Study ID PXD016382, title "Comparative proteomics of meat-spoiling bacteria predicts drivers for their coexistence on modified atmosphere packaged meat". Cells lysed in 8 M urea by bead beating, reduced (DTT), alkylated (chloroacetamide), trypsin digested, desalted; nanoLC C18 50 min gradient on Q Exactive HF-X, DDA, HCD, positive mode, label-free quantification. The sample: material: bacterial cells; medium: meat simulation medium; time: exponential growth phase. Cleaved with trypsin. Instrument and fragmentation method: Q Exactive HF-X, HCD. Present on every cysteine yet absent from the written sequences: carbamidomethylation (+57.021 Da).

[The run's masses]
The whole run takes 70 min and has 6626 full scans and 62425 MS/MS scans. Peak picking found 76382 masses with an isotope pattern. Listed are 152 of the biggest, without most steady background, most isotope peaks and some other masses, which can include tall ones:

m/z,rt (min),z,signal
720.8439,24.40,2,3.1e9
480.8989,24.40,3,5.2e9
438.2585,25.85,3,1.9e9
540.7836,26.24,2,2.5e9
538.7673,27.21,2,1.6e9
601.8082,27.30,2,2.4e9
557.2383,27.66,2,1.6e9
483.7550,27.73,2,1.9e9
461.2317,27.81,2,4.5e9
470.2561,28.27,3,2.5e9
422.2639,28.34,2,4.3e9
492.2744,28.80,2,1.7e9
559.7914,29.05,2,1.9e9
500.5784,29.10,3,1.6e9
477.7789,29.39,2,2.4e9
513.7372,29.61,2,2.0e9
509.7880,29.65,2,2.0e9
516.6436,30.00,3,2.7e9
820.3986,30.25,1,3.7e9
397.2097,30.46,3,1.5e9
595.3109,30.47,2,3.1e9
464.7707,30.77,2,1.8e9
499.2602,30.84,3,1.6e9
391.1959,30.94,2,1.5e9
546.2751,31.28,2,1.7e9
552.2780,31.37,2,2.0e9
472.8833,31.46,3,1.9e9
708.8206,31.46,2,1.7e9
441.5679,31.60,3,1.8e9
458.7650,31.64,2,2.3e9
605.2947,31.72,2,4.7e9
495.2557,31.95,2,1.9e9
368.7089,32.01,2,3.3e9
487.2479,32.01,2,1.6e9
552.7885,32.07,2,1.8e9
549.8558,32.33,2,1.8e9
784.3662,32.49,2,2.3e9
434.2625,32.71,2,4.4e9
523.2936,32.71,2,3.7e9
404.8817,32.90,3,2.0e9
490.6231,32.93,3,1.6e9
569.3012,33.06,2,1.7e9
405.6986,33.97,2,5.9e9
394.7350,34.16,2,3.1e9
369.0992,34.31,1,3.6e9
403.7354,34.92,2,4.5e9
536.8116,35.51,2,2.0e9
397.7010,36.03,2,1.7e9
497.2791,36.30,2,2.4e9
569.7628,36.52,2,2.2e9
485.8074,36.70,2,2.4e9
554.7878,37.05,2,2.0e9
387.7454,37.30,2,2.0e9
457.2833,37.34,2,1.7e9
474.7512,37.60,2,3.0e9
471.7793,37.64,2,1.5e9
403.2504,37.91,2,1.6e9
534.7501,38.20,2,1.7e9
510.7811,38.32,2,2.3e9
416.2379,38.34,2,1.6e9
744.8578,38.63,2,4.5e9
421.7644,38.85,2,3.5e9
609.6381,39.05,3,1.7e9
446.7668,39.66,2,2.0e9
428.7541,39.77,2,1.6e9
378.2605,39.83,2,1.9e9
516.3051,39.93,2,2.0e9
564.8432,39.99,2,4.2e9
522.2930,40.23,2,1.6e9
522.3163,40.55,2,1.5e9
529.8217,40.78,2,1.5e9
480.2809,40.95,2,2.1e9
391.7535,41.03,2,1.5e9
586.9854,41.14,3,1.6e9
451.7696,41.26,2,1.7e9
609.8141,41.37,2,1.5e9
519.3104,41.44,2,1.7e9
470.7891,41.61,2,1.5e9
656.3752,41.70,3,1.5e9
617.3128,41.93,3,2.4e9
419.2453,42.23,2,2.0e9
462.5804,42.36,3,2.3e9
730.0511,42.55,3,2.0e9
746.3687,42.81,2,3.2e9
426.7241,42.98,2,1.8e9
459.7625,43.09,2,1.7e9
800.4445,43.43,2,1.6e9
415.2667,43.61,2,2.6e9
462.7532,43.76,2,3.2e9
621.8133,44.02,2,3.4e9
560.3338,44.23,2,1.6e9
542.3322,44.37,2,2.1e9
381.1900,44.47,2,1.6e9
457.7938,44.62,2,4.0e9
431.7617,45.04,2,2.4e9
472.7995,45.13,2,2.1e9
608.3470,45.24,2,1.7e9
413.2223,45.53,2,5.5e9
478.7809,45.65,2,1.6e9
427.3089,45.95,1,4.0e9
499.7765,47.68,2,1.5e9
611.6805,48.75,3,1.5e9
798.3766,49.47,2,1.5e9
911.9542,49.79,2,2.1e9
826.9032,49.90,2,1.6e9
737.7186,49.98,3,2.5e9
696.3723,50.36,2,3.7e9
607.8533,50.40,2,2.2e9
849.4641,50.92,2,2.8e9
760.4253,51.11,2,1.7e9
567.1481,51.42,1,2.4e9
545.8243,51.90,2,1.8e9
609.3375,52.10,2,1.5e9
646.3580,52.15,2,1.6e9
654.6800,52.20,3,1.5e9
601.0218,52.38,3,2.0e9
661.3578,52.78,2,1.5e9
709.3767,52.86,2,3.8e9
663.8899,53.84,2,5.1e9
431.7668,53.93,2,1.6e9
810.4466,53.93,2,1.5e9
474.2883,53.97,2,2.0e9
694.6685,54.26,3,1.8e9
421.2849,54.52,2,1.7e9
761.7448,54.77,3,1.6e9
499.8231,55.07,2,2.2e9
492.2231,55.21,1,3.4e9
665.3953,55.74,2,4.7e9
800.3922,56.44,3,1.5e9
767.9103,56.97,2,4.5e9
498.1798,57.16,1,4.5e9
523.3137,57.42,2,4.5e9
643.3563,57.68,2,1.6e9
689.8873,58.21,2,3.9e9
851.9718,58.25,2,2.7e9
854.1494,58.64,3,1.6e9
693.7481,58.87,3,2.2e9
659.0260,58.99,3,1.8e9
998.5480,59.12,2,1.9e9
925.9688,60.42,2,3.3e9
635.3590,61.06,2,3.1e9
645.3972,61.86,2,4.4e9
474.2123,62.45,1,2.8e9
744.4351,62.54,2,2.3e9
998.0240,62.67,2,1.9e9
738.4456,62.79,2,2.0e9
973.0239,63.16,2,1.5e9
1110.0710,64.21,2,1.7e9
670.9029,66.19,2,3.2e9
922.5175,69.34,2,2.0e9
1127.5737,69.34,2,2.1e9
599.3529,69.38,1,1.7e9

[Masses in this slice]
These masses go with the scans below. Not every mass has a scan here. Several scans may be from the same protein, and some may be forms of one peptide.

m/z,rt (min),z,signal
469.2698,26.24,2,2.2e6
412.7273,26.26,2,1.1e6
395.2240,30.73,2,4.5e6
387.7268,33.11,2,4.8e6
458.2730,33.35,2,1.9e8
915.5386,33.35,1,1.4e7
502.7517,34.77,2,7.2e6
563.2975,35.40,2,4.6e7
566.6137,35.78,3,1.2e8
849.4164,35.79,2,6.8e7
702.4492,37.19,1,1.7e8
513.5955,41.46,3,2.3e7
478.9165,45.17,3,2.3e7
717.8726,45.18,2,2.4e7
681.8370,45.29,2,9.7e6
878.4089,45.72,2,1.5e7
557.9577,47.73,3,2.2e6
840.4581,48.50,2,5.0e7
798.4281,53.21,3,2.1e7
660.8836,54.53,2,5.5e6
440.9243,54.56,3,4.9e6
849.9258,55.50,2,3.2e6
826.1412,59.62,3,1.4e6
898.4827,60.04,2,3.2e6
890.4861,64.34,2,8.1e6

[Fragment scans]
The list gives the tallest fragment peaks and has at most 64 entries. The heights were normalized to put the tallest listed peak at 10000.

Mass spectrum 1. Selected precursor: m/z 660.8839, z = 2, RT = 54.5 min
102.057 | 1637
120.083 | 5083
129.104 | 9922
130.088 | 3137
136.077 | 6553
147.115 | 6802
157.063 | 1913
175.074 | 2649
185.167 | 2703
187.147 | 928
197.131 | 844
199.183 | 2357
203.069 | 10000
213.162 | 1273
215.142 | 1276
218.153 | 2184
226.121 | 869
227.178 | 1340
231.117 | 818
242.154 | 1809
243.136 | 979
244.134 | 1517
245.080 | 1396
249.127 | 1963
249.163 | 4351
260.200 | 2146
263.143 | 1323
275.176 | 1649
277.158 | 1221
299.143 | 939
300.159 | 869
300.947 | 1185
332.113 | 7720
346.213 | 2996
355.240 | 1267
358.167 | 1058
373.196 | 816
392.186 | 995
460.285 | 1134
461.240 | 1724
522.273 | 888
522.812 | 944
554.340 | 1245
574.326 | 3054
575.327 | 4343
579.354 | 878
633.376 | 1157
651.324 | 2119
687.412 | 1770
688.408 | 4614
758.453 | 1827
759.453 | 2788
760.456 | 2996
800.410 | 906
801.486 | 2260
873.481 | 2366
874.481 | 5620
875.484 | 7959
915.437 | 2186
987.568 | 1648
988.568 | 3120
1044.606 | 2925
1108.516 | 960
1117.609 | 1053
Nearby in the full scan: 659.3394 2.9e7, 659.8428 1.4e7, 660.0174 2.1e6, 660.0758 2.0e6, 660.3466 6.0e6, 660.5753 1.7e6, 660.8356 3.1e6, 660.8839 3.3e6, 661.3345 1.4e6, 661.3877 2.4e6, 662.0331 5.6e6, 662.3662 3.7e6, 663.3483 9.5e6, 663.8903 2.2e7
Ranking:
- YLDKLIDELAK (confidence 0.99)
From: DUF2200 domain-containing protein (RAK27_10985, A0AAW9JX32)
Interpreted peaks:
- 102.06: imm(E)
- 129.10: y1-H2O
- 130.09: y1-NH3
- 136.08: imm(Y)
- 147.12: y1
- 218.15: y2
- 249.16: a2
- 277.16: b2
- 358.17: internal-IDE
- 392.19: b3
- 460.29: y4
- 522.81: y9²⁺
- 579.35: y10²⁺
- 633.38: b5
- 688.41: y6
- 801.49: y7
- 1044.61: y9

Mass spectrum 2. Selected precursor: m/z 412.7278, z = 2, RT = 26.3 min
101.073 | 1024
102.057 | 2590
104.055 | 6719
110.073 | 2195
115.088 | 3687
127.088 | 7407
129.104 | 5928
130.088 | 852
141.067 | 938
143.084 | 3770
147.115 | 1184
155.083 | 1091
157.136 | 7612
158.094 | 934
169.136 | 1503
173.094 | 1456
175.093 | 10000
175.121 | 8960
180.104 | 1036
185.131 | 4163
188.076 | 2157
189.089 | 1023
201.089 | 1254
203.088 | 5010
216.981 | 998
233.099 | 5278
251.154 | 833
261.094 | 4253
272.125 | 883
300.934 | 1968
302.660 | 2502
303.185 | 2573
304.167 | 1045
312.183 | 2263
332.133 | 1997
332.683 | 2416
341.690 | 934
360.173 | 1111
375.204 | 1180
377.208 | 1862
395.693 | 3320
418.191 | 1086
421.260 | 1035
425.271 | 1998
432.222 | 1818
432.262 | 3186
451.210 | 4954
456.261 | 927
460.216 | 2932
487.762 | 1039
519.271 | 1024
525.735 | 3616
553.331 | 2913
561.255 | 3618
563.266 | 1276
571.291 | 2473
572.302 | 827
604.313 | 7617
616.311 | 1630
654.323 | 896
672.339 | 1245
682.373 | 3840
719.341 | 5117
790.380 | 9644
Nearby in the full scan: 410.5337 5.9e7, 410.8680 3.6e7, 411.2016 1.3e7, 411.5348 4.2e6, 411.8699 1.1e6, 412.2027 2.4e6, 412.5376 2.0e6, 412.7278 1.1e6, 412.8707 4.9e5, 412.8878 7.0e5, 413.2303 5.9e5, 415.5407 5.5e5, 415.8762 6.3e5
Ranking:
- AAEQIHR (confidence 0.95)
From: LacI family DNA-binding transcriptional regulator (RAK27_03970, A0AAW9JN13)
Interpreted peaks:
- 101.07: imm(Q)
- 102.06: imm(E)
- 110.07: imm(H)
- 115.09: a2
- 143.08: b2
- 158.09: y1-NH3
- 175.12: y1
- 272.13: b3
- 312.18: y2
- 332.68: y5-H2O²⁺
- 341.69: y5²⁺
- 377.21: y6²⁺
- 425.27: y3
- 553.33: y4
- 682.37: y5

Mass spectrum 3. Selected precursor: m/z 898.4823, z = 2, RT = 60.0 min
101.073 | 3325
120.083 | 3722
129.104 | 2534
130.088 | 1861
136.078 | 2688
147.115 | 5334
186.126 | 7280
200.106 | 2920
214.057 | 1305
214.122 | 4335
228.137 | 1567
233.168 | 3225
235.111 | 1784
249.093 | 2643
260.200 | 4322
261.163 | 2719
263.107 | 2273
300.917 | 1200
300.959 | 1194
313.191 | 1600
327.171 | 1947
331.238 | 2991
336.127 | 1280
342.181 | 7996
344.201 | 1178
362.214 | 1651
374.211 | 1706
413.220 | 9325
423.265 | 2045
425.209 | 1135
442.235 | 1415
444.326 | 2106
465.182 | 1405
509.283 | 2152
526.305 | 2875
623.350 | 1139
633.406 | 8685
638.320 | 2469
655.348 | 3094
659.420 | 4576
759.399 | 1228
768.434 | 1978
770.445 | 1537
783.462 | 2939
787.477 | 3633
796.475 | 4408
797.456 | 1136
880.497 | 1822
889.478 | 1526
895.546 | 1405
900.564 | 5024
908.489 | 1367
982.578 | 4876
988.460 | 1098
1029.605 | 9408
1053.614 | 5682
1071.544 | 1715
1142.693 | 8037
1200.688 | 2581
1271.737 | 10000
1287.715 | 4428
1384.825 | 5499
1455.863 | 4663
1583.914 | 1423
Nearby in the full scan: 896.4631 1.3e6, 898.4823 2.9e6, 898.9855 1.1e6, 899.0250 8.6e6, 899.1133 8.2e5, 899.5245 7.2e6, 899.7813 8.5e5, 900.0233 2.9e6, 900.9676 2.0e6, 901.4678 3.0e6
Ranking:
- IFTM[+15.9949]SFASVYPLYIK (confidence 0.99)
From: DUF2200 domain-containing protein (RAK27_10985, A0AAW9JX32)
Interpreted peaks:
- 120.08: imm(F)
- 129.10: y1-H2O
- 130.09: y1-NH3
- 136.08: imm(Y)
- 147.12: y1
- 233.17: a2
- 260.20: y2
- 261.16: b2
- 336.13: internal-TM[+15.9949]S
- 344.20: b3-H2O
- 362.21: b3
- 374.21: internal-YPL
- 423.27: y3
- 633.41: y5
- 759.40: y13-H2O²⁺
- 796.48: y6
- 889.48: precursor-H2O²⁺
- 895.55: y7
- 982.58: y8
- 1053.61: y9
- 1200.69: y10
- 1287.72: y11
Apparently also in the isolation window: NVQALEIELQSQLALK (2+), giving b2 214.12, y3 331.24, b3 342.18, b4 413.22, y4 444.33, b5 526.31, b6 655.35, y6 659.42, b7 768.43, y7 787.48, y8 900.56, y9 1029.61, y10 1142.69, y11 1271.74, y12 1384.83, y13 1455.86, y14 1583.91

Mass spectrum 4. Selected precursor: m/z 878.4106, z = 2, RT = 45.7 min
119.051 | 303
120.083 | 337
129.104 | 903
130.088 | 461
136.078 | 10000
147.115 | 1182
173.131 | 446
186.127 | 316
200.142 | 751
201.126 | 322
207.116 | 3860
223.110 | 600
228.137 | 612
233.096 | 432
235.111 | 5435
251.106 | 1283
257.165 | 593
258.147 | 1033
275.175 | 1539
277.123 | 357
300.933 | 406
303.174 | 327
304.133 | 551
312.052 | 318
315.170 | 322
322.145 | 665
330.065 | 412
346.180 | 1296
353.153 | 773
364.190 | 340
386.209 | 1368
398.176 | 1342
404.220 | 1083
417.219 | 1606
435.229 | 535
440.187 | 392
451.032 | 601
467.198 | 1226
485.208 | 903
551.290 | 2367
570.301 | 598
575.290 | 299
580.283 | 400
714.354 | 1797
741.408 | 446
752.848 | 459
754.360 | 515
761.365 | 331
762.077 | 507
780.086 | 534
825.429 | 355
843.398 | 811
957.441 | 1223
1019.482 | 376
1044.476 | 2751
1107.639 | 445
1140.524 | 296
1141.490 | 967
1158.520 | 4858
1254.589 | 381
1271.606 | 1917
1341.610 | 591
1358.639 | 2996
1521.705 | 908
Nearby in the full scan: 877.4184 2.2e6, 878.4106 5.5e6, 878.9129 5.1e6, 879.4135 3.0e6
Ranking:
- YAYSLNSNEYFEQK (confidence 0.99)
From: ABC transporter permease subunit (RAK27_10385, A0AAW9JQU6)
Interpreted peaks:
- 120.08: imm(F)
- 129.10: y1-H2O
- 130.09: y1-NH3
- 136.08: imm(Y)
- 147.12: y1
- 173.13: internal-SL-CO
- 200.14: internal-LN-CO
- 201.13: internal-SL
- 207.12: a2
- 223.11: internal-YS-CO
- 228.14: internal-LN
- 233.10: internal-YS-H2O
- 235.11: b2
- 251.11: internal-YS
- 257.17: y2-H2O
- 258.15: y2-NH3
- 275.18: y2
- 277.12: internal-FE
- 304.13: internal-AYS-H2O
- 315.17: internal-SLN
- 322.15: internal-AYS
- 346.18: internal-YSL-H2O
- 364.19: internal-YSL
- 386.21: y3-H2O
- 398.18: b3
- 404.22: y3
- 435.23: internal-AYSL
- 440.19: internal-EYF
- 467.20: b4-H2O
- 485.21: b4
- 551.29: y4
- 580.28: b5-H2O
- 714.35: y5
- 752.85: y12-NH3²⁺
- 843.40: y6
- 957.44: y7
- 1044.48: y8
- 1141.49: y9-NH3
- 1158.52: y9
- 1254.59: y10-NH3
- 1271.61: y10
- 1341.61: y11-NH3
- 1358.64: y11
- 1521.71: y12

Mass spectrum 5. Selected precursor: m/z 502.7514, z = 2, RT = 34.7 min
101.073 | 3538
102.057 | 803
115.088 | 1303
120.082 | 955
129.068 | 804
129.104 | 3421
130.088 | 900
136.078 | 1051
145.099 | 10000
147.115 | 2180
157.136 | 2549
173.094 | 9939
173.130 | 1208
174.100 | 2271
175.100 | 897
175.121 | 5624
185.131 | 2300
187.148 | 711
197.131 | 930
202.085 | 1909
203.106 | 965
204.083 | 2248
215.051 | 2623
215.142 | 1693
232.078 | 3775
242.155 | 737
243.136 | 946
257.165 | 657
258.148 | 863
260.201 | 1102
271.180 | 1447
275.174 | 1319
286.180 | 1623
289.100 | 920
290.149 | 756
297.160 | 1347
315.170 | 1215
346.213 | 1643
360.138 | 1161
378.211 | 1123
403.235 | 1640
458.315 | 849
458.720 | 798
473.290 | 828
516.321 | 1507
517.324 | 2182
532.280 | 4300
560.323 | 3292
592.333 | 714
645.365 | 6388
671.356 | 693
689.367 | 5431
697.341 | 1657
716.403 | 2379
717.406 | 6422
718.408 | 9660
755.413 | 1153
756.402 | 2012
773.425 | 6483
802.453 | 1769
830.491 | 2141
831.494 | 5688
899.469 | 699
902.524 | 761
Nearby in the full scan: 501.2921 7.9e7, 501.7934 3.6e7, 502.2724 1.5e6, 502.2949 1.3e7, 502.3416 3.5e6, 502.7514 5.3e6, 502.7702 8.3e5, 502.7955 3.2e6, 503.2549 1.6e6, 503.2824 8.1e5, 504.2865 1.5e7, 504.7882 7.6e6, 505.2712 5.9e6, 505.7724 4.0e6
Ranking:
- ACQIELDR (confidence 0.99)
From: LacI family DNA-binding transcriptional regulator (RAK27_03970, A0AAW9JN13)
Interpreted peaks:
- 101.07: imm(Q)
- 102.06: imm(E)
- 175.12: y1
- 204.08: a2
- 232.08: b2
- 290.15: y2
- 360.14: b3
- 378.21: y6-H2O²⁺
- 403.24: y3
- 458.72: y7-NH3²⁺
- 532.28: y4
- 645.37: y5
- 697.34: b6-H2O
- 755.41: y6-H2O
- 756.40: y6-NH3
- 773.43: y6

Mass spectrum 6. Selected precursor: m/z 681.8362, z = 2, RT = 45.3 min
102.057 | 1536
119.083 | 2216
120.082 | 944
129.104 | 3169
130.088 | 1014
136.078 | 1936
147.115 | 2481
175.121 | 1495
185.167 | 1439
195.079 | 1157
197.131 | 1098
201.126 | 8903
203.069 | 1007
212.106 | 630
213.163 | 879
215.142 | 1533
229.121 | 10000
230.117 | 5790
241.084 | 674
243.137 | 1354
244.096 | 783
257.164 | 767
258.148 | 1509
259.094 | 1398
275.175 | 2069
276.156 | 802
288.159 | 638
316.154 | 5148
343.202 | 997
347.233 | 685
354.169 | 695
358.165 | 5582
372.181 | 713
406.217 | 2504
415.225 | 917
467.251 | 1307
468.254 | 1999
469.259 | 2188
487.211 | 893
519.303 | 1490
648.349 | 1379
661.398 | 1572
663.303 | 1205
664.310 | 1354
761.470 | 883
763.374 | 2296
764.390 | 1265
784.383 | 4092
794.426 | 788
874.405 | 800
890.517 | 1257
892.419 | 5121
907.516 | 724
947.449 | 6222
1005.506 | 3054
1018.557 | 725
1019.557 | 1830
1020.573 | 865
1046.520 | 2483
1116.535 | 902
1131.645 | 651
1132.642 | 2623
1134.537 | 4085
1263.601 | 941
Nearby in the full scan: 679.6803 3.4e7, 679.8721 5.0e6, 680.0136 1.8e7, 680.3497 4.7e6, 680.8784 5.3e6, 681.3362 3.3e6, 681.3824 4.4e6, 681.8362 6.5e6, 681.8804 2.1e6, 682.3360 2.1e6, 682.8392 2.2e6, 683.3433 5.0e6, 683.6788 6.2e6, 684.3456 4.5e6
Ranking:
- VEEIEDELMQK (confidence 0.99)
From: DUF2200 domain-containing protein (RAK27_10985, A0AAW9JX32)
Interpreted peaks:
- 102.06: imm(E)
- 129.10: y1-H2O
- 130.09: y1-NH3
- 147.12: y1
- 201.13: a2
- 215.14: internal-EI-CO
- 229.12: b2
- 241.08: internal-EE-H2O
- 243.14: internal-EI
- 257.16: y2-H2O
- 258.15: y2-NH3
- 259.09: internal-EE
- 275.18: y2
- 354.17: internal-EEI-H2O
- 358.17: b3
- 372.18: internal-EEI
- 406.22: y3
- 487.21: internal-EIED
- 519.30: y4
- 648.35: y5
- 763.37: y6
- 874.41: y7-H2O
- 892.42: y7
- 1005.51: y8
- 1116.54: y9-H2O
- 1263.60: y10

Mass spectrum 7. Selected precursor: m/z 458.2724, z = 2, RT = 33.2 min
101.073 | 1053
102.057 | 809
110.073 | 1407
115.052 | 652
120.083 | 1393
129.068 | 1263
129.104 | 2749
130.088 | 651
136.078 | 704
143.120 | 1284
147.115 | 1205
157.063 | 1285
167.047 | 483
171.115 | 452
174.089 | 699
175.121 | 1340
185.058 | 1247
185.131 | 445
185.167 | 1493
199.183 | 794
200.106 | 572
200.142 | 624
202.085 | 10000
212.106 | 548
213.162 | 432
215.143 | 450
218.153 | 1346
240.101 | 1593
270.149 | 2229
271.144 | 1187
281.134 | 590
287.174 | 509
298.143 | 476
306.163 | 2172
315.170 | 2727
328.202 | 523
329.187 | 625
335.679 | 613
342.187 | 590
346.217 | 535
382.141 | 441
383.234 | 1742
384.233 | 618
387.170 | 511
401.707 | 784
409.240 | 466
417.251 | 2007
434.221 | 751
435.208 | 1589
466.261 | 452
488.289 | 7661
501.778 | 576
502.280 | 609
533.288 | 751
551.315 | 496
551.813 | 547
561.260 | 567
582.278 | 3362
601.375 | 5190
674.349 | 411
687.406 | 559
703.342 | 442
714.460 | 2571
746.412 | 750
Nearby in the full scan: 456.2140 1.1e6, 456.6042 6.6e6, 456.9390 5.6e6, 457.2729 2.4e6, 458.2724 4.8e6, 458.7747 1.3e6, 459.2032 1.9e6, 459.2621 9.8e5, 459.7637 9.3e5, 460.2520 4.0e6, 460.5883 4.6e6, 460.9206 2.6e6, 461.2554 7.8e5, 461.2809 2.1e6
Ranking:
- SNLLAAQAK (confidence 0.99)
From: ABC transporter permease subunit (RAK27_10385, A0AAW9JQU6)
Interpreted peaks:
- 101.07: imm(Q)
- 129.10: y1-H2O
- 130.09: y1-NH3
- 147.12: y1
- 174.09: a2
- 185.06: b2-NH3
- 185.13: internal-LA
- 200.11: internal-AQ
- 200.14: y2-H2O
- 202.09: b2
- 218.15: y2
- 271.14: internal-AAQ
- 287.17: a3
- 298.14: b3-NH3
- 315.17: b3
- 328.20: y3-H2O
- 329.19: y3-NH3
- 346.22: y3
- 417.25: y4
- 488.29: y5
- 601.38: y6
- 714.46: y7

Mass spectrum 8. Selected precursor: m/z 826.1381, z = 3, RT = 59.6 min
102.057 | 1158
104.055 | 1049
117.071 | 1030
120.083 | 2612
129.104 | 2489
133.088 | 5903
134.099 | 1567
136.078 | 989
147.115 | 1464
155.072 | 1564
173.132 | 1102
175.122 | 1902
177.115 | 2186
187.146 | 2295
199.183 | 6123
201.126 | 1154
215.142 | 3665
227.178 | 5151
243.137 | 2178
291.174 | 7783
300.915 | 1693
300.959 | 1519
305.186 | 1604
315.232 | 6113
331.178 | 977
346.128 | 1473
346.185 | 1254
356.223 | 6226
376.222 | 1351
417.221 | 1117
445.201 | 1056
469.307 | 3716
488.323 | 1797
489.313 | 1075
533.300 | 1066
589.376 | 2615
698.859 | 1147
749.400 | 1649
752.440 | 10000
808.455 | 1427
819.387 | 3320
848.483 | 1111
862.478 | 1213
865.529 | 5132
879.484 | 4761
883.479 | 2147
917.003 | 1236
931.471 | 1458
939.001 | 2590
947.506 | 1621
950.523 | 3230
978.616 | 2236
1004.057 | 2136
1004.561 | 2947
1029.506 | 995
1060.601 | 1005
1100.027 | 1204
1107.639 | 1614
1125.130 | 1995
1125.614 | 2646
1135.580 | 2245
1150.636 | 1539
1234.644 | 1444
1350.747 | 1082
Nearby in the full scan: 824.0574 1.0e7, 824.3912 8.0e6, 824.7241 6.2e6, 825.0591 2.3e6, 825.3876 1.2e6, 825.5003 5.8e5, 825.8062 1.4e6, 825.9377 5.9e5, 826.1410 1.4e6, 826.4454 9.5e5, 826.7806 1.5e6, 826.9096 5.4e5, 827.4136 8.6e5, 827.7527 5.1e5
Ranking:
- LLELIQGEKTENELIYTSLIR picked at isotope +1 (confidence 0.99)
From: LacI family DNA-binding transcriptional regulator (RAK27_03970, A0AAW9JN13)
Interpreted peaks:
- 102.06: imm(E)
- 136.08: imm(Y)
- 173.13: internal-SL-CO
- 175.12: y1
- 199.18: a2
- 201.13: internal-SL
- 215.14: internal-LE-CO
- 227.18: b2
- 243.14: internal-LE
- 356.22: b3
- 469.31: b4
- 488.32: y4
- 589.38: y5
- 749.40: b13²⁺
- 752.44: y6
- 848.48: y7-NH3
- 862.48: b15²⁺
- 865.53: y7
- 879.48: b8-NH3
- 883.48: y15²⁺
- 939.00: y16-NH3²⁺
- 947.51: y16²⁺
- 978.62: y8
- 1004.06: y17²⁺
- 1004.56: y17²⁺+i
- 1060.60: y18²⁺
- 1107.64: y9
- 1125.13: y19²⁺
- 1350.75: y11

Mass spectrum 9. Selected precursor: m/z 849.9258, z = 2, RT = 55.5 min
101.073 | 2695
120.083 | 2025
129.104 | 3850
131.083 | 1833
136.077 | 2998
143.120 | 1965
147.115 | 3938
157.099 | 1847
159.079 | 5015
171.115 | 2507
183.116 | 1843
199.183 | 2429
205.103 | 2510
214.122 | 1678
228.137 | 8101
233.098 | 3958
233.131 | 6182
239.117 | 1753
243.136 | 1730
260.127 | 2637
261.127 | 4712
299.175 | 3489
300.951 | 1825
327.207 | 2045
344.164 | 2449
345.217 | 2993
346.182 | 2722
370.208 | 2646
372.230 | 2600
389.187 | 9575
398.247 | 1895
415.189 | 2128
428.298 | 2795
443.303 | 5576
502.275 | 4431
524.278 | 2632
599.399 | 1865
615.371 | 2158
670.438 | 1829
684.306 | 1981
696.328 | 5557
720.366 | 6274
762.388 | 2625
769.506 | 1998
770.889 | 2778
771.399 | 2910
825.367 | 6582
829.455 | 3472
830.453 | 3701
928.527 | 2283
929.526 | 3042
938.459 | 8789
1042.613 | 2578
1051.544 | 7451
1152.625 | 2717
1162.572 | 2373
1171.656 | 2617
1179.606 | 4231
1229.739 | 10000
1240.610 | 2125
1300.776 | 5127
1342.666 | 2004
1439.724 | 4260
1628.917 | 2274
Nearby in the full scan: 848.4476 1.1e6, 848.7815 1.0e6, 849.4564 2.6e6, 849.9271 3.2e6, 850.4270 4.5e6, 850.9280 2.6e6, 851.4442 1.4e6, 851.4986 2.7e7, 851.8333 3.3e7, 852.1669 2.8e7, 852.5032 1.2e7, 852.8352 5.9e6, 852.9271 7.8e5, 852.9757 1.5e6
Ranking:
- SATPYQLIEGDFTEK (confidence 0.99)
From: LacI family DNA-binding transcriptional regulator (RAK27_03970, A0AAW9JN13)
Interpreted peaks:
- 101.07: imm(Q)
- 120.08: imm(F)
- 129.10: y1-H2O
- 131.08: a2
- 136.08: imm(Y)
- 147.12: y1
- 159.08: b2
- 260.13: b3
- 389.19: internal-PYQ
- 502.28: internal-PYQL
- 524.28: y4
- 696.33: y6
- 720.37: y12²⁺
- 770.89: y13²⁺
- 825.37: y7
- 938.46: y8
- 1051.54: y9
- 1162.57: y10-NH3
- 1179.61: y10
- 1342.67: y11
- 1439.72: y12
Apparently also in the isolation window: VGEEIEIVGINEAPTK (2+), giving b2 157.10, y3 345.22, b4 415.19, y8 829.46, y9 928.53

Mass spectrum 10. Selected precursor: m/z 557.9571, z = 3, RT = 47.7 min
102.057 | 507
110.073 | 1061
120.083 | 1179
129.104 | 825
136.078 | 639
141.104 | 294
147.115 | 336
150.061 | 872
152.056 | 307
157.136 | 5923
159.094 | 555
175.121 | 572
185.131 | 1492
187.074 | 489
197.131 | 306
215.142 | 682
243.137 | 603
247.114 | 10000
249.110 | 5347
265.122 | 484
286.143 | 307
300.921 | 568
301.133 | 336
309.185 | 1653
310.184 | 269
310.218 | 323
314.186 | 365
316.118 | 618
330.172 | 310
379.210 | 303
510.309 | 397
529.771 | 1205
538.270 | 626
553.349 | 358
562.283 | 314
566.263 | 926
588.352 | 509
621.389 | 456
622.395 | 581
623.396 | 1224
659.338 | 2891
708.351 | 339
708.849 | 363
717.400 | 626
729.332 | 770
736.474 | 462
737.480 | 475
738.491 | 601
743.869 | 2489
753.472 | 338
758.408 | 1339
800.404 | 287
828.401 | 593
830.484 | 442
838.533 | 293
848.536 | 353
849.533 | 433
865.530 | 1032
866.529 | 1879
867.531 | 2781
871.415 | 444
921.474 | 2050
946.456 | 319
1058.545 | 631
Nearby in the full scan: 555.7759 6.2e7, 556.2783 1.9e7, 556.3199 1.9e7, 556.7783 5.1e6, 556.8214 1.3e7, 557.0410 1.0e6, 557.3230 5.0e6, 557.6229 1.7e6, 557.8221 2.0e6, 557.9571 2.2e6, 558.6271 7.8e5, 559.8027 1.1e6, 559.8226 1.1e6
Ranking:
- AIADELHYVPNMAAR picked at isotope +1 (confidence 0.99)
From: LacI family DNA-binding transcriptional regulator (RAK27_03970, A0AAW9JN13)
Interpreted peaks:
- 102.06: imm(E)
- 110.07: imm(H)
- 136.08: imm(Y)
- 157.14: a2
- 175.12: y1
- 185.13: b2
- 316.12: internal-ADE
- 330.17: y6²⁺
- 529.77: y9²⁺
- 562.28: y5
- 659.34: y6
- 708.35: y12²⁺
- 708.85: y12²⁺+i
- 743.87: y13²⁺
- 758.41: y7
- 800.40: y14²⁺
- 921.47: y8
- 1058.55: y9

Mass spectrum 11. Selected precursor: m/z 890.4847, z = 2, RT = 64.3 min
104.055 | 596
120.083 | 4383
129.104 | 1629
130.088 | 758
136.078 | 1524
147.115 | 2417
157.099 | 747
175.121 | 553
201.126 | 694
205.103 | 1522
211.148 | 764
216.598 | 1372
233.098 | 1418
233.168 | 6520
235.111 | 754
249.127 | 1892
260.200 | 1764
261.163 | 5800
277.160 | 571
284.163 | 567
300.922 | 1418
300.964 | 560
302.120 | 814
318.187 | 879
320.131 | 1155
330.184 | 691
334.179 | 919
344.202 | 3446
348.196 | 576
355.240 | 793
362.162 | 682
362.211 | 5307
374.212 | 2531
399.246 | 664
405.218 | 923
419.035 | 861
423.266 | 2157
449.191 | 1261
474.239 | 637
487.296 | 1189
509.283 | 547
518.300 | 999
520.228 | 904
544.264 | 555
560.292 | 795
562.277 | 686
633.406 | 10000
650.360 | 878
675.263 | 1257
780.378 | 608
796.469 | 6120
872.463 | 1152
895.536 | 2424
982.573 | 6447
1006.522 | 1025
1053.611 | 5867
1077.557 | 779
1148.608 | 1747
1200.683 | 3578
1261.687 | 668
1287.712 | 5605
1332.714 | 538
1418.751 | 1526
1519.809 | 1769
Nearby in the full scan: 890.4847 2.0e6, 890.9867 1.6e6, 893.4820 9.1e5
Relative to scan 3, this peptide measures about 16.00 Da lighter. The peaks in common include that scan's y3, y5, y6, y7, y8, y9, y10 and y11.
Ranking:
- IFTMSFASVYPLYIK (confidence 0.99)
From: DUF2200 domain-containing protein (RAK27_10985, A0AAW9JX32)
Interpreted peaks:
- 104.06: imm(M)
- 120.08: imm(F)
- 129.10: y1-H2O
- 130.09: y1-NH3
- 136.08: imm(Y)
- 147.12: y1
- 205.10: internal-TM-CO
- 211.15: internal-PL
- 233.10: internal-TM
- 233.17: a2
- 235.11: internal-SF
- 249.13: internal-FT
- 260.20: y2
- 261.16: b2
- 277.16: internal-LY
- 302.12: internal-TMS-H2O
- 320.13: internal-TMS
- 344.20: b3-H2O
- 362.21: b3
- 374.21: internal-YPL
- 405.22: internal-FASV
- 423.27: y3
- 487.30: internal-PLYI
- 518.30: y9-H2O²⁺
- 562.28: b5-H2O
- 633.41: y5
- 780.38: b7-H2O
- 796.47: y6
- 895.54: y7
- 982.57: y8
- 1053.61: y9
- 1200.68: y10
- 1287.71: y11
- 1418.75: y12
- 1519.81: y13

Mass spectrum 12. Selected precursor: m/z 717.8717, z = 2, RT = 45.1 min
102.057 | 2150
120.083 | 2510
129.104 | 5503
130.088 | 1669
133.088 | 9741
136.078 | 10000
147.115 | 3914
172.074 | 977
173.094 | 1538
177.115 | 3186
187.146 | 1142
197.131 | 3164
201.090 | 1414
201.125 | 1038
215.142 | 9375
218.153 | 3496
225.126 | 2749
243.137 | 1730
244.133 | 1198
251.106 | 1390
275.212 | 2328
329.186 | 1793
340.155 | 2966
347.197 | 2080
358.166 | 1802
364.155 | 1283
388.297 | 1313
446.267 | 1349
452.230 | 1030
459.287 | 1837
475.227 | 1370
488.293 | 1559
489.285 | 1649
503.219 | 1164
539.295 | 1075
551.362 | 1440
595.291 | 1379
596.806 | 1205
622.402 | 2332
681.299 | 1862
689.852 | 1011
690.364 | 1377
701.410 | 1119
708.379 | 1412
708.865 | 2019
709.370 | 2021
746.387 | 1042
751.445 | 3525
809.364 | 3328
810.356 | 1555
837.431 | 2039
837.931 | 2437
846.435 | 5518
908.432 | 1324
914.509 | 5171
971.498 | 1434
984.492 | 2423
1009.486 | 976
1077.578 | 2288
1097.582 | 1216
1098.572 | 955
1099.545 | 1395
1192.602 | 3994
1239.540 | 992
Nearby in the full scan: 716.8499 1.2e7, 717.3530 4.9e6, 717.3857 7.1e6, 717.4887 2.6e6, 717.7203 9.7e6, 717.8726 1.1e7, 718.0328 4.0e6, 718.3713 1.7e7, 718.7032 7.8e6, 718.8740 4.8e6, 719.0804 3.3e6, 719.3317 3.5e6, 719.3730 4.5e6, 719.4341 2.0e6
Ranking:
- ELDYYEAYLKK (confidence 0.99)
From: ABC transporter permease subunit (RAK27_10385, A0AAW9JQU6)
Interpreted peaks:
- 102.06: a1
- 129.10: y1-H2O
- 130.09: y1-NH3
- 136.08: imm(Y)
- 147.12: y1
- 173.09: internal-EA-CO
- 201.09: internal-EA
- 215.14: a2
- 225.13: b2-H2O
- 243.14: b2
- 275.21: y2
- 340.16: b3-H2O
- 358.17: b3
- 364.16: internal-YEA
- 388.30: y3
- 503.22: b4-H2O
- 539.30: y8²⁺
- 551.36: y4
- 596.81: y9²⁺
- 622.40: y5
- 708.87: precursor-H2O²⁺
- 709.37: precursor-H2O²⁺+i
- 751.45: y6
- 914.51: y7
- 1077.58: y8
- 1192.60: y9
Apparently also in the isolation window: KPYVVNIEEATVQNDNYR (3+), giving y3 452.23, b4 488.29, b6 701.41, y6 809.36, y7 908.43, y8 1009.49

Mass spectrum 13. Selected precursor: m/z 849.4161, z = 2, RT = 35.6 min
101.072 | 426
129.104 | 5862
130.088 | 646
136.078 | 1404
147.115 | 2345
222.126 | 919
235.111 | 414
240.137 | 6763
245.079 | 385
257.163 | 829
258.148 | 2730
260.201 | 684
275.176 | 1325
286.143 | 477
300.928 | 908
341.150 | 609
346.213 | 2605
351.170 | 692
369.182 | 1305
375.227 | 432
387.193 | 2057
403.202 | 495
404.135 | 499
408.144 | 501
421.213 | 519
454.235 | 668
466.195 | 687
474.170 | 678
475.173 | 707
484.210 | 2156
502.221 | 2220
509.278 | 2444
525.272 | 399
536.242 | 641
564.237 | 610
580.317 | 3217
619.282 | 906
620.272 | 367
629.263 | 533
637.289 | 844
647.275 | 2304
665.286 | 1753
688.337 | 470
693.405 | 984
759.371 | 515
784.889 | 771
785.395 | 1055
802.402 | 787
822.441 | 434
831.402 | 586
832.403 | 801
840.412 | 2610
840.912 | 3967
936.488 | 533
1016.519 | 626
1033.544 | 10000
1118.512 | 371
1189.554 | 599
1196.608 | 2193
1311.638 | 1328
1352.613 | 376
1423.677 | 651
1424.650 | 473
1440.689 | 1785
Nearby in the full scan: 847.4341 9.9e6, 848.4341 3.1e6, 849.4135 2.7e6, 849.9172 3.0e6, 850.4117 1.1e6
Ranking:
- EKEDYPNEIAYAQK (confidence 0.99)
From: ABC transporter permease subunit (RAK27_10385, A0AAW9JQU6)
Interpreted peaks:
- 101.07: imm(Q)
- 129.10: y1-H2O
- 130.09: y1-NH3
- 136.08: imm(Y)
- 147.12: y1
- 235.11: internal-AY
- 240.14: b2-H2O
- 245.08: internal-ED
- 257.16: y2-H2O
- 258.15: b2
- 275.18: y2
- 341.15: internal-PNE
- 346.21: y3
- 369.18: b3-H2O
- 387.19: b3
- 408.14: internal-EDY
- 454.24: internal-PNEI
- 484.21: b4-H2O
- 502.22: b4
- 509.28: y4
- 525.27: internal-PNEIA
- 536.24: internal-KEDY
- 580.32: y5
- 637.29: a5
- 647.28: b5-H2O
- 665.29: b5
- 688.34: internal-PNEIAY
- 693.41: y6
- 784.89: y13²⁺
- 785.40: y13²⁺+i
- 822.44: y7
- 840.41: precursor-H2O²⁺
- 840.91: precursor-H2O²⁺+i
- 936.49: y8
- 1016.52: y9-NH3
- 1033.54: y9
- 1118.51: b9
- 1189.55: b10
- 1196.61: y10
- 1311.64: y11
- 1352.61: b11
- 1440.69: y12

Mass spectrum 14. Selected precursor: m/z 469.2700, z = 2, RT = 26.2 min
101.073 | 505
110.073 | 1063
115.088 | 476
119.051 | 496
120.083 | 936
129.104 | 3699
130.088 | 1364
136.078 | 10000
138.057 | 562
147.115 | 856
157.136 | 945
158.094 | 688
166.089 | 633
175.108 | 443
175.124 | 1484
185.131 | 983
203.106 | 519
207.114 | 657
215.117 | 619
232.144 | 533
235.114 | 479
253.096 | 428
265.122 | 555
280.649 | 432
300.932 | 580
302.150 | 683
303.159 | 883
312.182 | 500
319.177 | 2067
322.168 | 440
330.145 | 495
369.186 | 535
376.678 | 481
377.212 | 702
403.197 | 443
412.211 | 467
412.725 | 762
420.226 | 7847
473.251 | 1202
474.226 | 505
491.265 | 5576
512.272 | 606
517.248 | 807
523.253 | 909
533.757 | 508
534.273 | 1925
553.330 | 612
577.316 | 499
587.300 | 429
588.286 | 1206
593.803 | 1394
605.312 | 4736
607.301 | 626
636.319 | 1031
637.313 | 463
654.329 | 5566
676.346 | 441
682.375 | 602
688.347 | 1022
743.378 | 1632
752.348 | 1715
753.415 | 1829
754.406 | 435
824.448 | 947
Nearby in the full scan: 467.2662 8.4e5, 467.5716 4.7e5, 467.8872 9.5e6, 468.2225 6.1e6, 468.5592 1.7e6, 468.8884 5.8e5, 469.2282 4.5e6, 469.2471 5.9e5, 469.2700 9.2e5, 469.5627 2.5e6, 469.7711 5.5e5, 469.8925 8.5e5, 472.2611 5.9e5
Compared with scan 2, this peptide measures about 113.08 Da heavier. The two peak together, so the shorter may have broken off the longer in the ion source. The peaks in common include that scan's y1, y2, y4, y5 and y6²⁺.
Ranking:
- LAAEQIHR (confidence 0.90)
From: LacI family DNA-binding transcriptional regulator (RAK27_03970, A0AAW9JN13)
Interpreted peaks:
- 101.07: imm(Q)
- 110.07: imm(H)
- 157.14: a2
- 158.09: y1-NH3
- 175.12: y1
- 185.13: b2
- 312.18: y2
- 377.21: y6²⁺
- 412.73: y7²⁺
- 553.33: y4
- 682.38: y5
- 753.42: y6
- 824.45: y7
Apparently also in the isolation window: KFSGNAM[+15.9949]YATSGR (3+), giving y2 232.14, y3 319.18, y4 420.23, y5 491.27, b5 534.27, b6 605.31, y6 654.33, b7 752.35

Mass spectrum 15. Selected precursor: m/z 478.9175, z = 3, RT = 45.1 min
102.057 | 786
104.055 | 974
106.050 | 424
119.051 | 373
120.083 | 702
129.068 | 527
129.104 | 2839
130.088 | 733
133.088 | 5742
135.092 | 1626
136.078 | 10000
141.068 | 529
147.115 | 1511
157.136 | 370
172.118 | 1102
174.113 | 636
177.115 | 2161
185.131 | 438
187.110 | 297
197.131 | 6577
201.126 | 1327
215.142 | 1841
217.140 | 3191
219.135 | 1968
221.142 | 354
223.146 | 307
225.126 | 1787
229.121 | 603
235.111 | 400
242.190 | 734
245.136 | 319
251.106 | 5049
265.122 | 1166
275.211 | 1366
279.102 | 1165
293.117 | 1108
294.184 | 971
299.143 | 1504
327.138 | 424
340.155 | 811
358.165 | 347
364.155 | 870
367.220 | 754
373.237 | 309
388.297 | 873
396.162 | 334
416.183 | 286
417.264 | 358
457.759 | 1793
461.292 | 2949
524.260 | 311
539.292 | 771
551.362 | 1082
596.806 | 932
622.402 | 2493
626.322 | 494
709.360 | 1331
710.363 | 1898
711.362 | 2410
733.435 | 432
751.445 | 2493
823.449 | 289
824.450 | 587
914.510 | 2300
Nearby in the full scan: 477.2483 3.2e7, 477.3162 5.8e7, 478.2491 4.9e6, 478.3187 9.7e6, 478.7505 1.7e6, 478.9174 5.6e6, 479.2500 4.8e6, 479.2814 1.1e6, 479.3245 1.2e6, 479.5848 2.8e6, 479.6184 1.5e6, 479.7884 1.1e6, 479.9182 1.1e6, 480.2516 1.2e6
The same neutral mass as scan 12, in a different charge state and at about the same time. Recurring here: that scan's y2, y3, y4, y5, y6, y7, y8²⁺ and y9²⁺.
Ranking:
- ELDYYEAYLKK (confidence 0.99)
From: ABC transporter permease subunit (RAK27_10385, A0AAW9JQU6)
Interpreted peaks:
- 102.06: a1
- 129.10: y1-H2O
- 130.09: y1-NH3
- 136.08: imm(Y)
- 147.12: y1
- 215.14: a2
- 225.13: b2-H2O
- 275.21: y2
- 340.16: b3-H2O
- 358.17: b3
- 364.16: internal-YEA
- 367.22: y6-H2O²⁺
- 388.30: y3
- 457.76: y7²⁺
- 539.29: y8²⁺
- 551.36: y4
- 596.81: y9²⁺
- 622.40: y5
- 733.44: y6-H2O
- 751.45: y6
- 914.51: y7

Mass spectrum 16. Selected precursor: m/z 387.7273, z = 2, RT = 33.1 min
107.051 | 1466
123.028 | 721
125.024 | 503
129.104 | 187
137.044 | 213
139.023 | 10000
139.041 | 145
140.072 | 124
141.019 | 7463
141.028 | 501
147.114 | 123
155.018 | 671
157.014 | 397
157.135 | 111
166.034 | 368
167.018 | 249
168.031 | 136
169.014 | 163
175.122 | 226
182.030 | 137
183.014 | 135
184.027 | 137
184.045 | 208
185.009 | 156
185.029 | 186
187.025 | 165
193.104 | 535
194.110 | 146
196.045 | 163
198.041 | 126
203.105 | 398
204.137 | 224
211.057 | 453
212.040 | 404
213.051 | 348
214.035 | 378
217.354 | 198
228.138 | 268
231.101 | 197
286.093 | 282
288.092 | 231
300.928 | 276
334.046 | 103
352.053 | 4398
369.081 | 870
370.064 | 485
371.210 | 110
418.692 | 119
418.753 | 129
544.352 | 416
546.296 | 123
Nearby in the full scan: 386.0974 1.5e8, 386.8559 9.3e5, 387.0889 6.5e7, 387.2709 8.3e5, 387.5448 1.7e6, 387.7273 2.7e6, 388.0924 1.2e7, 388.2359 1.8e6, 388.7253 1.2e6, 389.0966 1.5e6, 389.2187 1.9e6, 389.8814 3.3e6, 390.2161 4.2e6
Ranking:
- TELNIGK (confidence 0.65)
- TELNLGK (confidence 0.20)
I/L variants: identical fragment masses.
From: LacI family DNA-binding transcriptional regulator (RAK27_03970, A0AAW9JN13)
Interpreted peaks for the first candidate:
- 147.11: y1
- 203.11: a2
- 204.14: y2
- 231.10: b2
- 544.35: y5

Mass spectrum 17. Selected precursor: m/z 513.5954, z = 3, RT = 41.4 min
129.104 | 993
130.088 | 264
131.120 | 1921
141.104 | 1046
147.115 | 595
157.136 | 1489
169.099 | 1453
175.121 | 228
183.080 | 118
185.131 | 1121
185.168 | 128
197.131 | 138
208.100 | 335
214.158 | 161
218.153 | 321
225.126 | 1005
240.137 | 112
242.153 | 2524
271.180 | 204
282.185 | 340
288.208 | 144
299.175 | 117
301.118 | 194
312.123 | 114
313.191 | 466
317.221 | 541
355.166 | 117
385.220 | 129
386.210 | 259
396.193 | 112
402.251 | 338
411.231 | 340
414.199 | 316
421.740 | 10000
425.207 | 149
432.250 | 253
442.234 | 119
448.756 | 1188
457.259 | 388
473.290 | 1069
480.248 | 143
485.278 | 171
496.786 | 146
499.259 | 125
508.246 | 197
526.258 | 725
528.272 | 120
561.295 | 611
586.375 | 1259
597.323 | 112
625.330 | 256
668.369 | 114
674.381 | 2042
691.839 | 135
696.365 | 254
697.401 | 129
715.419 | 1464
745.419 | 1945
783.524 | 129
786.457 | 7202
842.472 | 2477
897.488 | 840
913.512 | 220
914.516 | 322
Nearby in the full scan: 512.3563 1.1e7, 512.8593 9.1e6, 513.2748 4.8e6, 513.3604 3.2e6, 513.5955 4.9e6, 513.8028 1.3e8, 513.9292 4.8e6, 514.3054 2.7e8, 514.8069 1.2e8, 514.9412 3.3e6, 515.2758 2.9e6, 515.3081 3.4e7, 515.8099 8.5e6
Ranking: none found

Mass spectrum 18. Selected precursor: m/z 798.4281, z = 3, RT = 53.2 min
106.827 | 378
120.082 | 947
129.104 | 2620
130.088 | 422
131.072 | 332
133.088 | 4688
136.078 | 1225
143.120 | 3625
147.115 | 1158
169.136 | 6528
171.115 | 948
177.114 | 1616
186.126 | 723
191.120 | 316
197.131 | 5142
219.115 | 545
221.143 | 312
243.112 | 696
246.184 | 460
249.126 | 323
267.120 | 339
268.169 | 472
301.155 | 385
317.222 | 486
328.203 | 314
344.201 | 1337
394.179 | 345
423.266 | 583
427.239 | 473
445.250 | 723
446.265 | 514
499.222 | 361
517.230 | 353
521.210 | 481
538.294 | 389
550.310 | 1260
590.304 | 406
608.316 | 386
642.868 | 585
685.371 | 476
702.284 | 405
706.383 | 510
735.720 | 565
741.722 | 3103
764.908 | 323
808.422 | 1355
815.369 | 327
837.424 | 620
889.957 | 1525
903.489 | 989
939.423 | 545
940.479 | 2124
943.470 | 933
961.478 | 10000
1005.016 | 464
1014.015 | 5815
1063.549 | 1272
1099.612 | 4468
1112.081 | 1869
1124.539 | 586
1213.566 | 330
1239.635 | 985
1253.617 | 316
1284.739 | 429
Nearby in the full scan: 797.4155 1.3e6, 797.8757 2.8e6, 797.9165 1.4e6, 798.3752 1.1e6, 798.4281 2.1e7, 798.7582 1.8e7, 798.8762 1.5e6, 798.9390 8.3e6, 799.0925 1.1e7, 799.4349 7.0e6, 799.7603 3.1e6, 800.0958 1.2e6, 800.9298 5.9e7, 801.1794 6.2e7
Ranking:
- GIPVFTYSEDGKPVTNLEEAVK (confidence 0.90)
From: ABC transporter permease subunit (RAK27_10385, A0AAW9JQU6)
Interpreted peaks:
- 120.08: imm(F)
- 129.10: y1-H2O
- 130.09: y1-NH3
- 136.08: imm(Y)
- 143.12: a2
- 147.12: y1
- 171.12: b2
- 246.18: y2
- 268.17: b3
- 301.16: internal-DGK
- 317.22: y3
- 344.20: internal-PVF
- 445.25: internal-PVFT
- 446.27: y4
- 499.22: internal-FTYS
- 550.31: y10²⁺
- 608.32: internal-PVFTY
- 642.87: y12²⁺
- 741.72: y20³⁺
- 764.91: y14²⁺
- 808.42: y15²⁺
- 889.96: y16²⁺
- 903.49: y8
- 940.48: y17²⁺
- 1005.02: y18-H2O²⁺
- 1014.02: y18²⁺
- 1063.55: y19²⁺
- 1099.61: y10
- 1112.08: y20²⁺
- 1284.74: y12

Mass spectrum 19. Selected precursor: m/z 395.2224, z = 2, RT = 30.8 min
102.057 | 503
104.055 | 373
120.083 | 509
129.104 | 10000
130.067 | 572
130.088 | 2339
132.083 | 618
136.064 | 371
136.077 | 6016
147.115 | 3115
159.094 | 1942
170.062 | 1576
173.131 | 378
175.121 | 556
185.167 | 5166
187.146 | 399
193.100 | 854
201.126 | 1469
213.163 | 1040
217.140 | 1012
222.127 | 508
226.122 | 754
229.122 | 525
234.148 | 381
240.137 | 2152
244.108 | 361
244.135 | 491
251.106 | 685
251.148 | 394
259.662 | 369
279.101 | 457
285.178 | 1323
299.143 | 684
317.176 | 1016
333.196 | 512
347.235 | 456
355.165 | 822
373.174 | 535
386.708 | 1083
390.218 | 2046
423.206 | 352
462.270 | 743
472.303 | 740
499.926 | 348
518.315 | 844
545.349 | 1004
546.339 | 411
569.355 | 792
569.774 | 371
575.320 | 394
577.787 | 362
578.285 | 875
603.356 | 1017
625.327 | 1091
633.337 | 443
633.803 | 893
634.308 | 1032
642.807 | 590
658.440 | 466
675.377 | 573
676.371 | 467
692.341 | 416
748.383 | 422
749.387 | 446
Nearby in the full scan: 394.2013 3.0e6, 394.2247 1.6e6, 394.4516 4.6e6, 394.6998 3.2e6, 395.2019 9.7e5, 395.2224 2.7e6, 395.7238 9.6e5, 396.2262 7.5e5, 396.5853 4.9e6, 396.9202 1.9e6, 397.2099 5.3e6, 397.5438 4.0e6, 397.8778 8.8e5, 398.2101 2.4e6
Ranking:
- WGAVAASK (confidence 0.90)
From: LacI family DNA-binding transcriptional regulator (RAK27_03970, A0AAW9JN13)
Interpreted peaks:
- 130.09: y1-NH3
- 147.12: y1
- 159.09: imm(W)
- 234.15: y2
- 244.11: b2
- 386.71: precursor-NH3²⁺
- 603.36: y7

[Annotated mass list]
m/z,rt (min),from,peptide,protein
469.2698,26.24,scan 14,LAAEQIHR,LacI family DNA-binding transcriptional regulator (A0AAW9JN13)
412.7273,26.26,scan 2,AAEQIHR,LacI family DNA-binding transcriptional regulator (A0AAW9JN13)
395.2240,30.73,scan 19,WGAVAASK,LacI family DNA-binding transcriptional regulator (A0AAW9JN13)
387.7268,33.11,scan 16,TELNIGK (I or L uncertain),LacI family DNA-binding transcriptional regulator (A0AAW9JN13)
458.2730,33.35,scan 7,SNLLAAQAK,ABC transporter permease subunit (A0AAW9JQU6)
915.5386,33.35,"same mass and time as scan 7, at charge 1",SNLLAAQAK,ABC transporter permease subunit (A0AAW9JQU6)
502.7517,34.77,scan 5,ACQIELDR,LacI family DNA-binding transcriptional regulator (A0AAW9JN13)
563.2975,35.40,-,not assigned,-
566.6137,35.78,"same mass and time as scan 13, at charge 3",EKEDYPNEIAYAQK,ABC transporter permease subunit (A0AAW9JQU6)
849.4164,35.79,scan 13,EKEDYPNEIAYAQK,ABC transporter permease subunit (A0AAW9JQU6)
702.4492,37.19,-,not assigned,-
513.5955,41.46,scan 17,not assigned,-
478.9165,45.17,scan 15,ELDYYEAYLKK,ABC transporter permease subunit (A0AAW9JQU6)
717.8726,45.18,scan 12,ELDYYEAYLKK,ABC transporter permease subunit (A0AAW9JQU6)
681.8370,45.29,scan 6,VEEIEDELMQK,DUF2200 domain-containing protein (A0AAW9JX32)
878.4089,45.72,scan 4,YAYSLNSNEYFEQK,ABC transporter permease subunit (A0AAW9JQU6)
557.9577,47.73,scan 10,AIADELHYVPNMAAR picked at isotope +1,LacI family DNA-binding transcriptional regulator (A0AAW9JN13)
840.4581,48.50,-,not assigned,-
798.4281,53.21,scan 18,GIPVFTYSEDGKPVTNLEEAVK,ABC transporter permease subunit (A0AAW9JQU6)
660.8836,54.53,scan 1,YLDKLIDELAK,DUF2200 domain-containing protein (A0AAW9JX32)
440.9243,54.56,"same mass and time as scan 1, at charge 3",YLDKLIDELAK,DUF2200 domain-containing protein (A0AAW9JX32)
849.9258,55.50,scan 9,SATPYQLIEGDFTEK,LacI family DNA-binding transcriptional regulator (A0AAW9JN13)
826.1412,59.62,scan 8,LLELIQGEKTENELIYTSLIR picked at isotope +1,LacI family DNA-binding transcriptional regulator (A0AAW9JN13)
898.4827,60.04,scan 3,IFTM[+15.9949]SFASVYPLYIK,DUF2200 domain-containing protein (A0AAW9JX32)
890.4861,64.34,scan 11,IFTMSFASVYPLYIK,DUF2200 domain-containing protein (A0AAW9JX32)

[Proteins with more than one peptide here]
- Scans 1, 3, 6 and 11: 3 peptides of DUF2200 domain-containing protein (RAK27_10985, A0AAW9JX32). These scans cover residues 6-20, 83-93 and 96-106 of its 116 residues.
- Scans 2, 5, 8, 9, 10, 14, 16 and 19: 8 peptides of LacI family DNA-binding transcriptional regulator (RAK27_03970, A0AAW9JN13). These scans cover residues 38-52, 190-212, 216-223, 249-255 and 285-313 of its 323 residues.
- Scans 4, 7, 12, 13, 15 and 18: 5 peptides of ABC transporter permease subunit (RAK27_10385, A0AAW9JQU6). These scans cover residues 38-51, 66-87 and 91-124 of its 353 residues.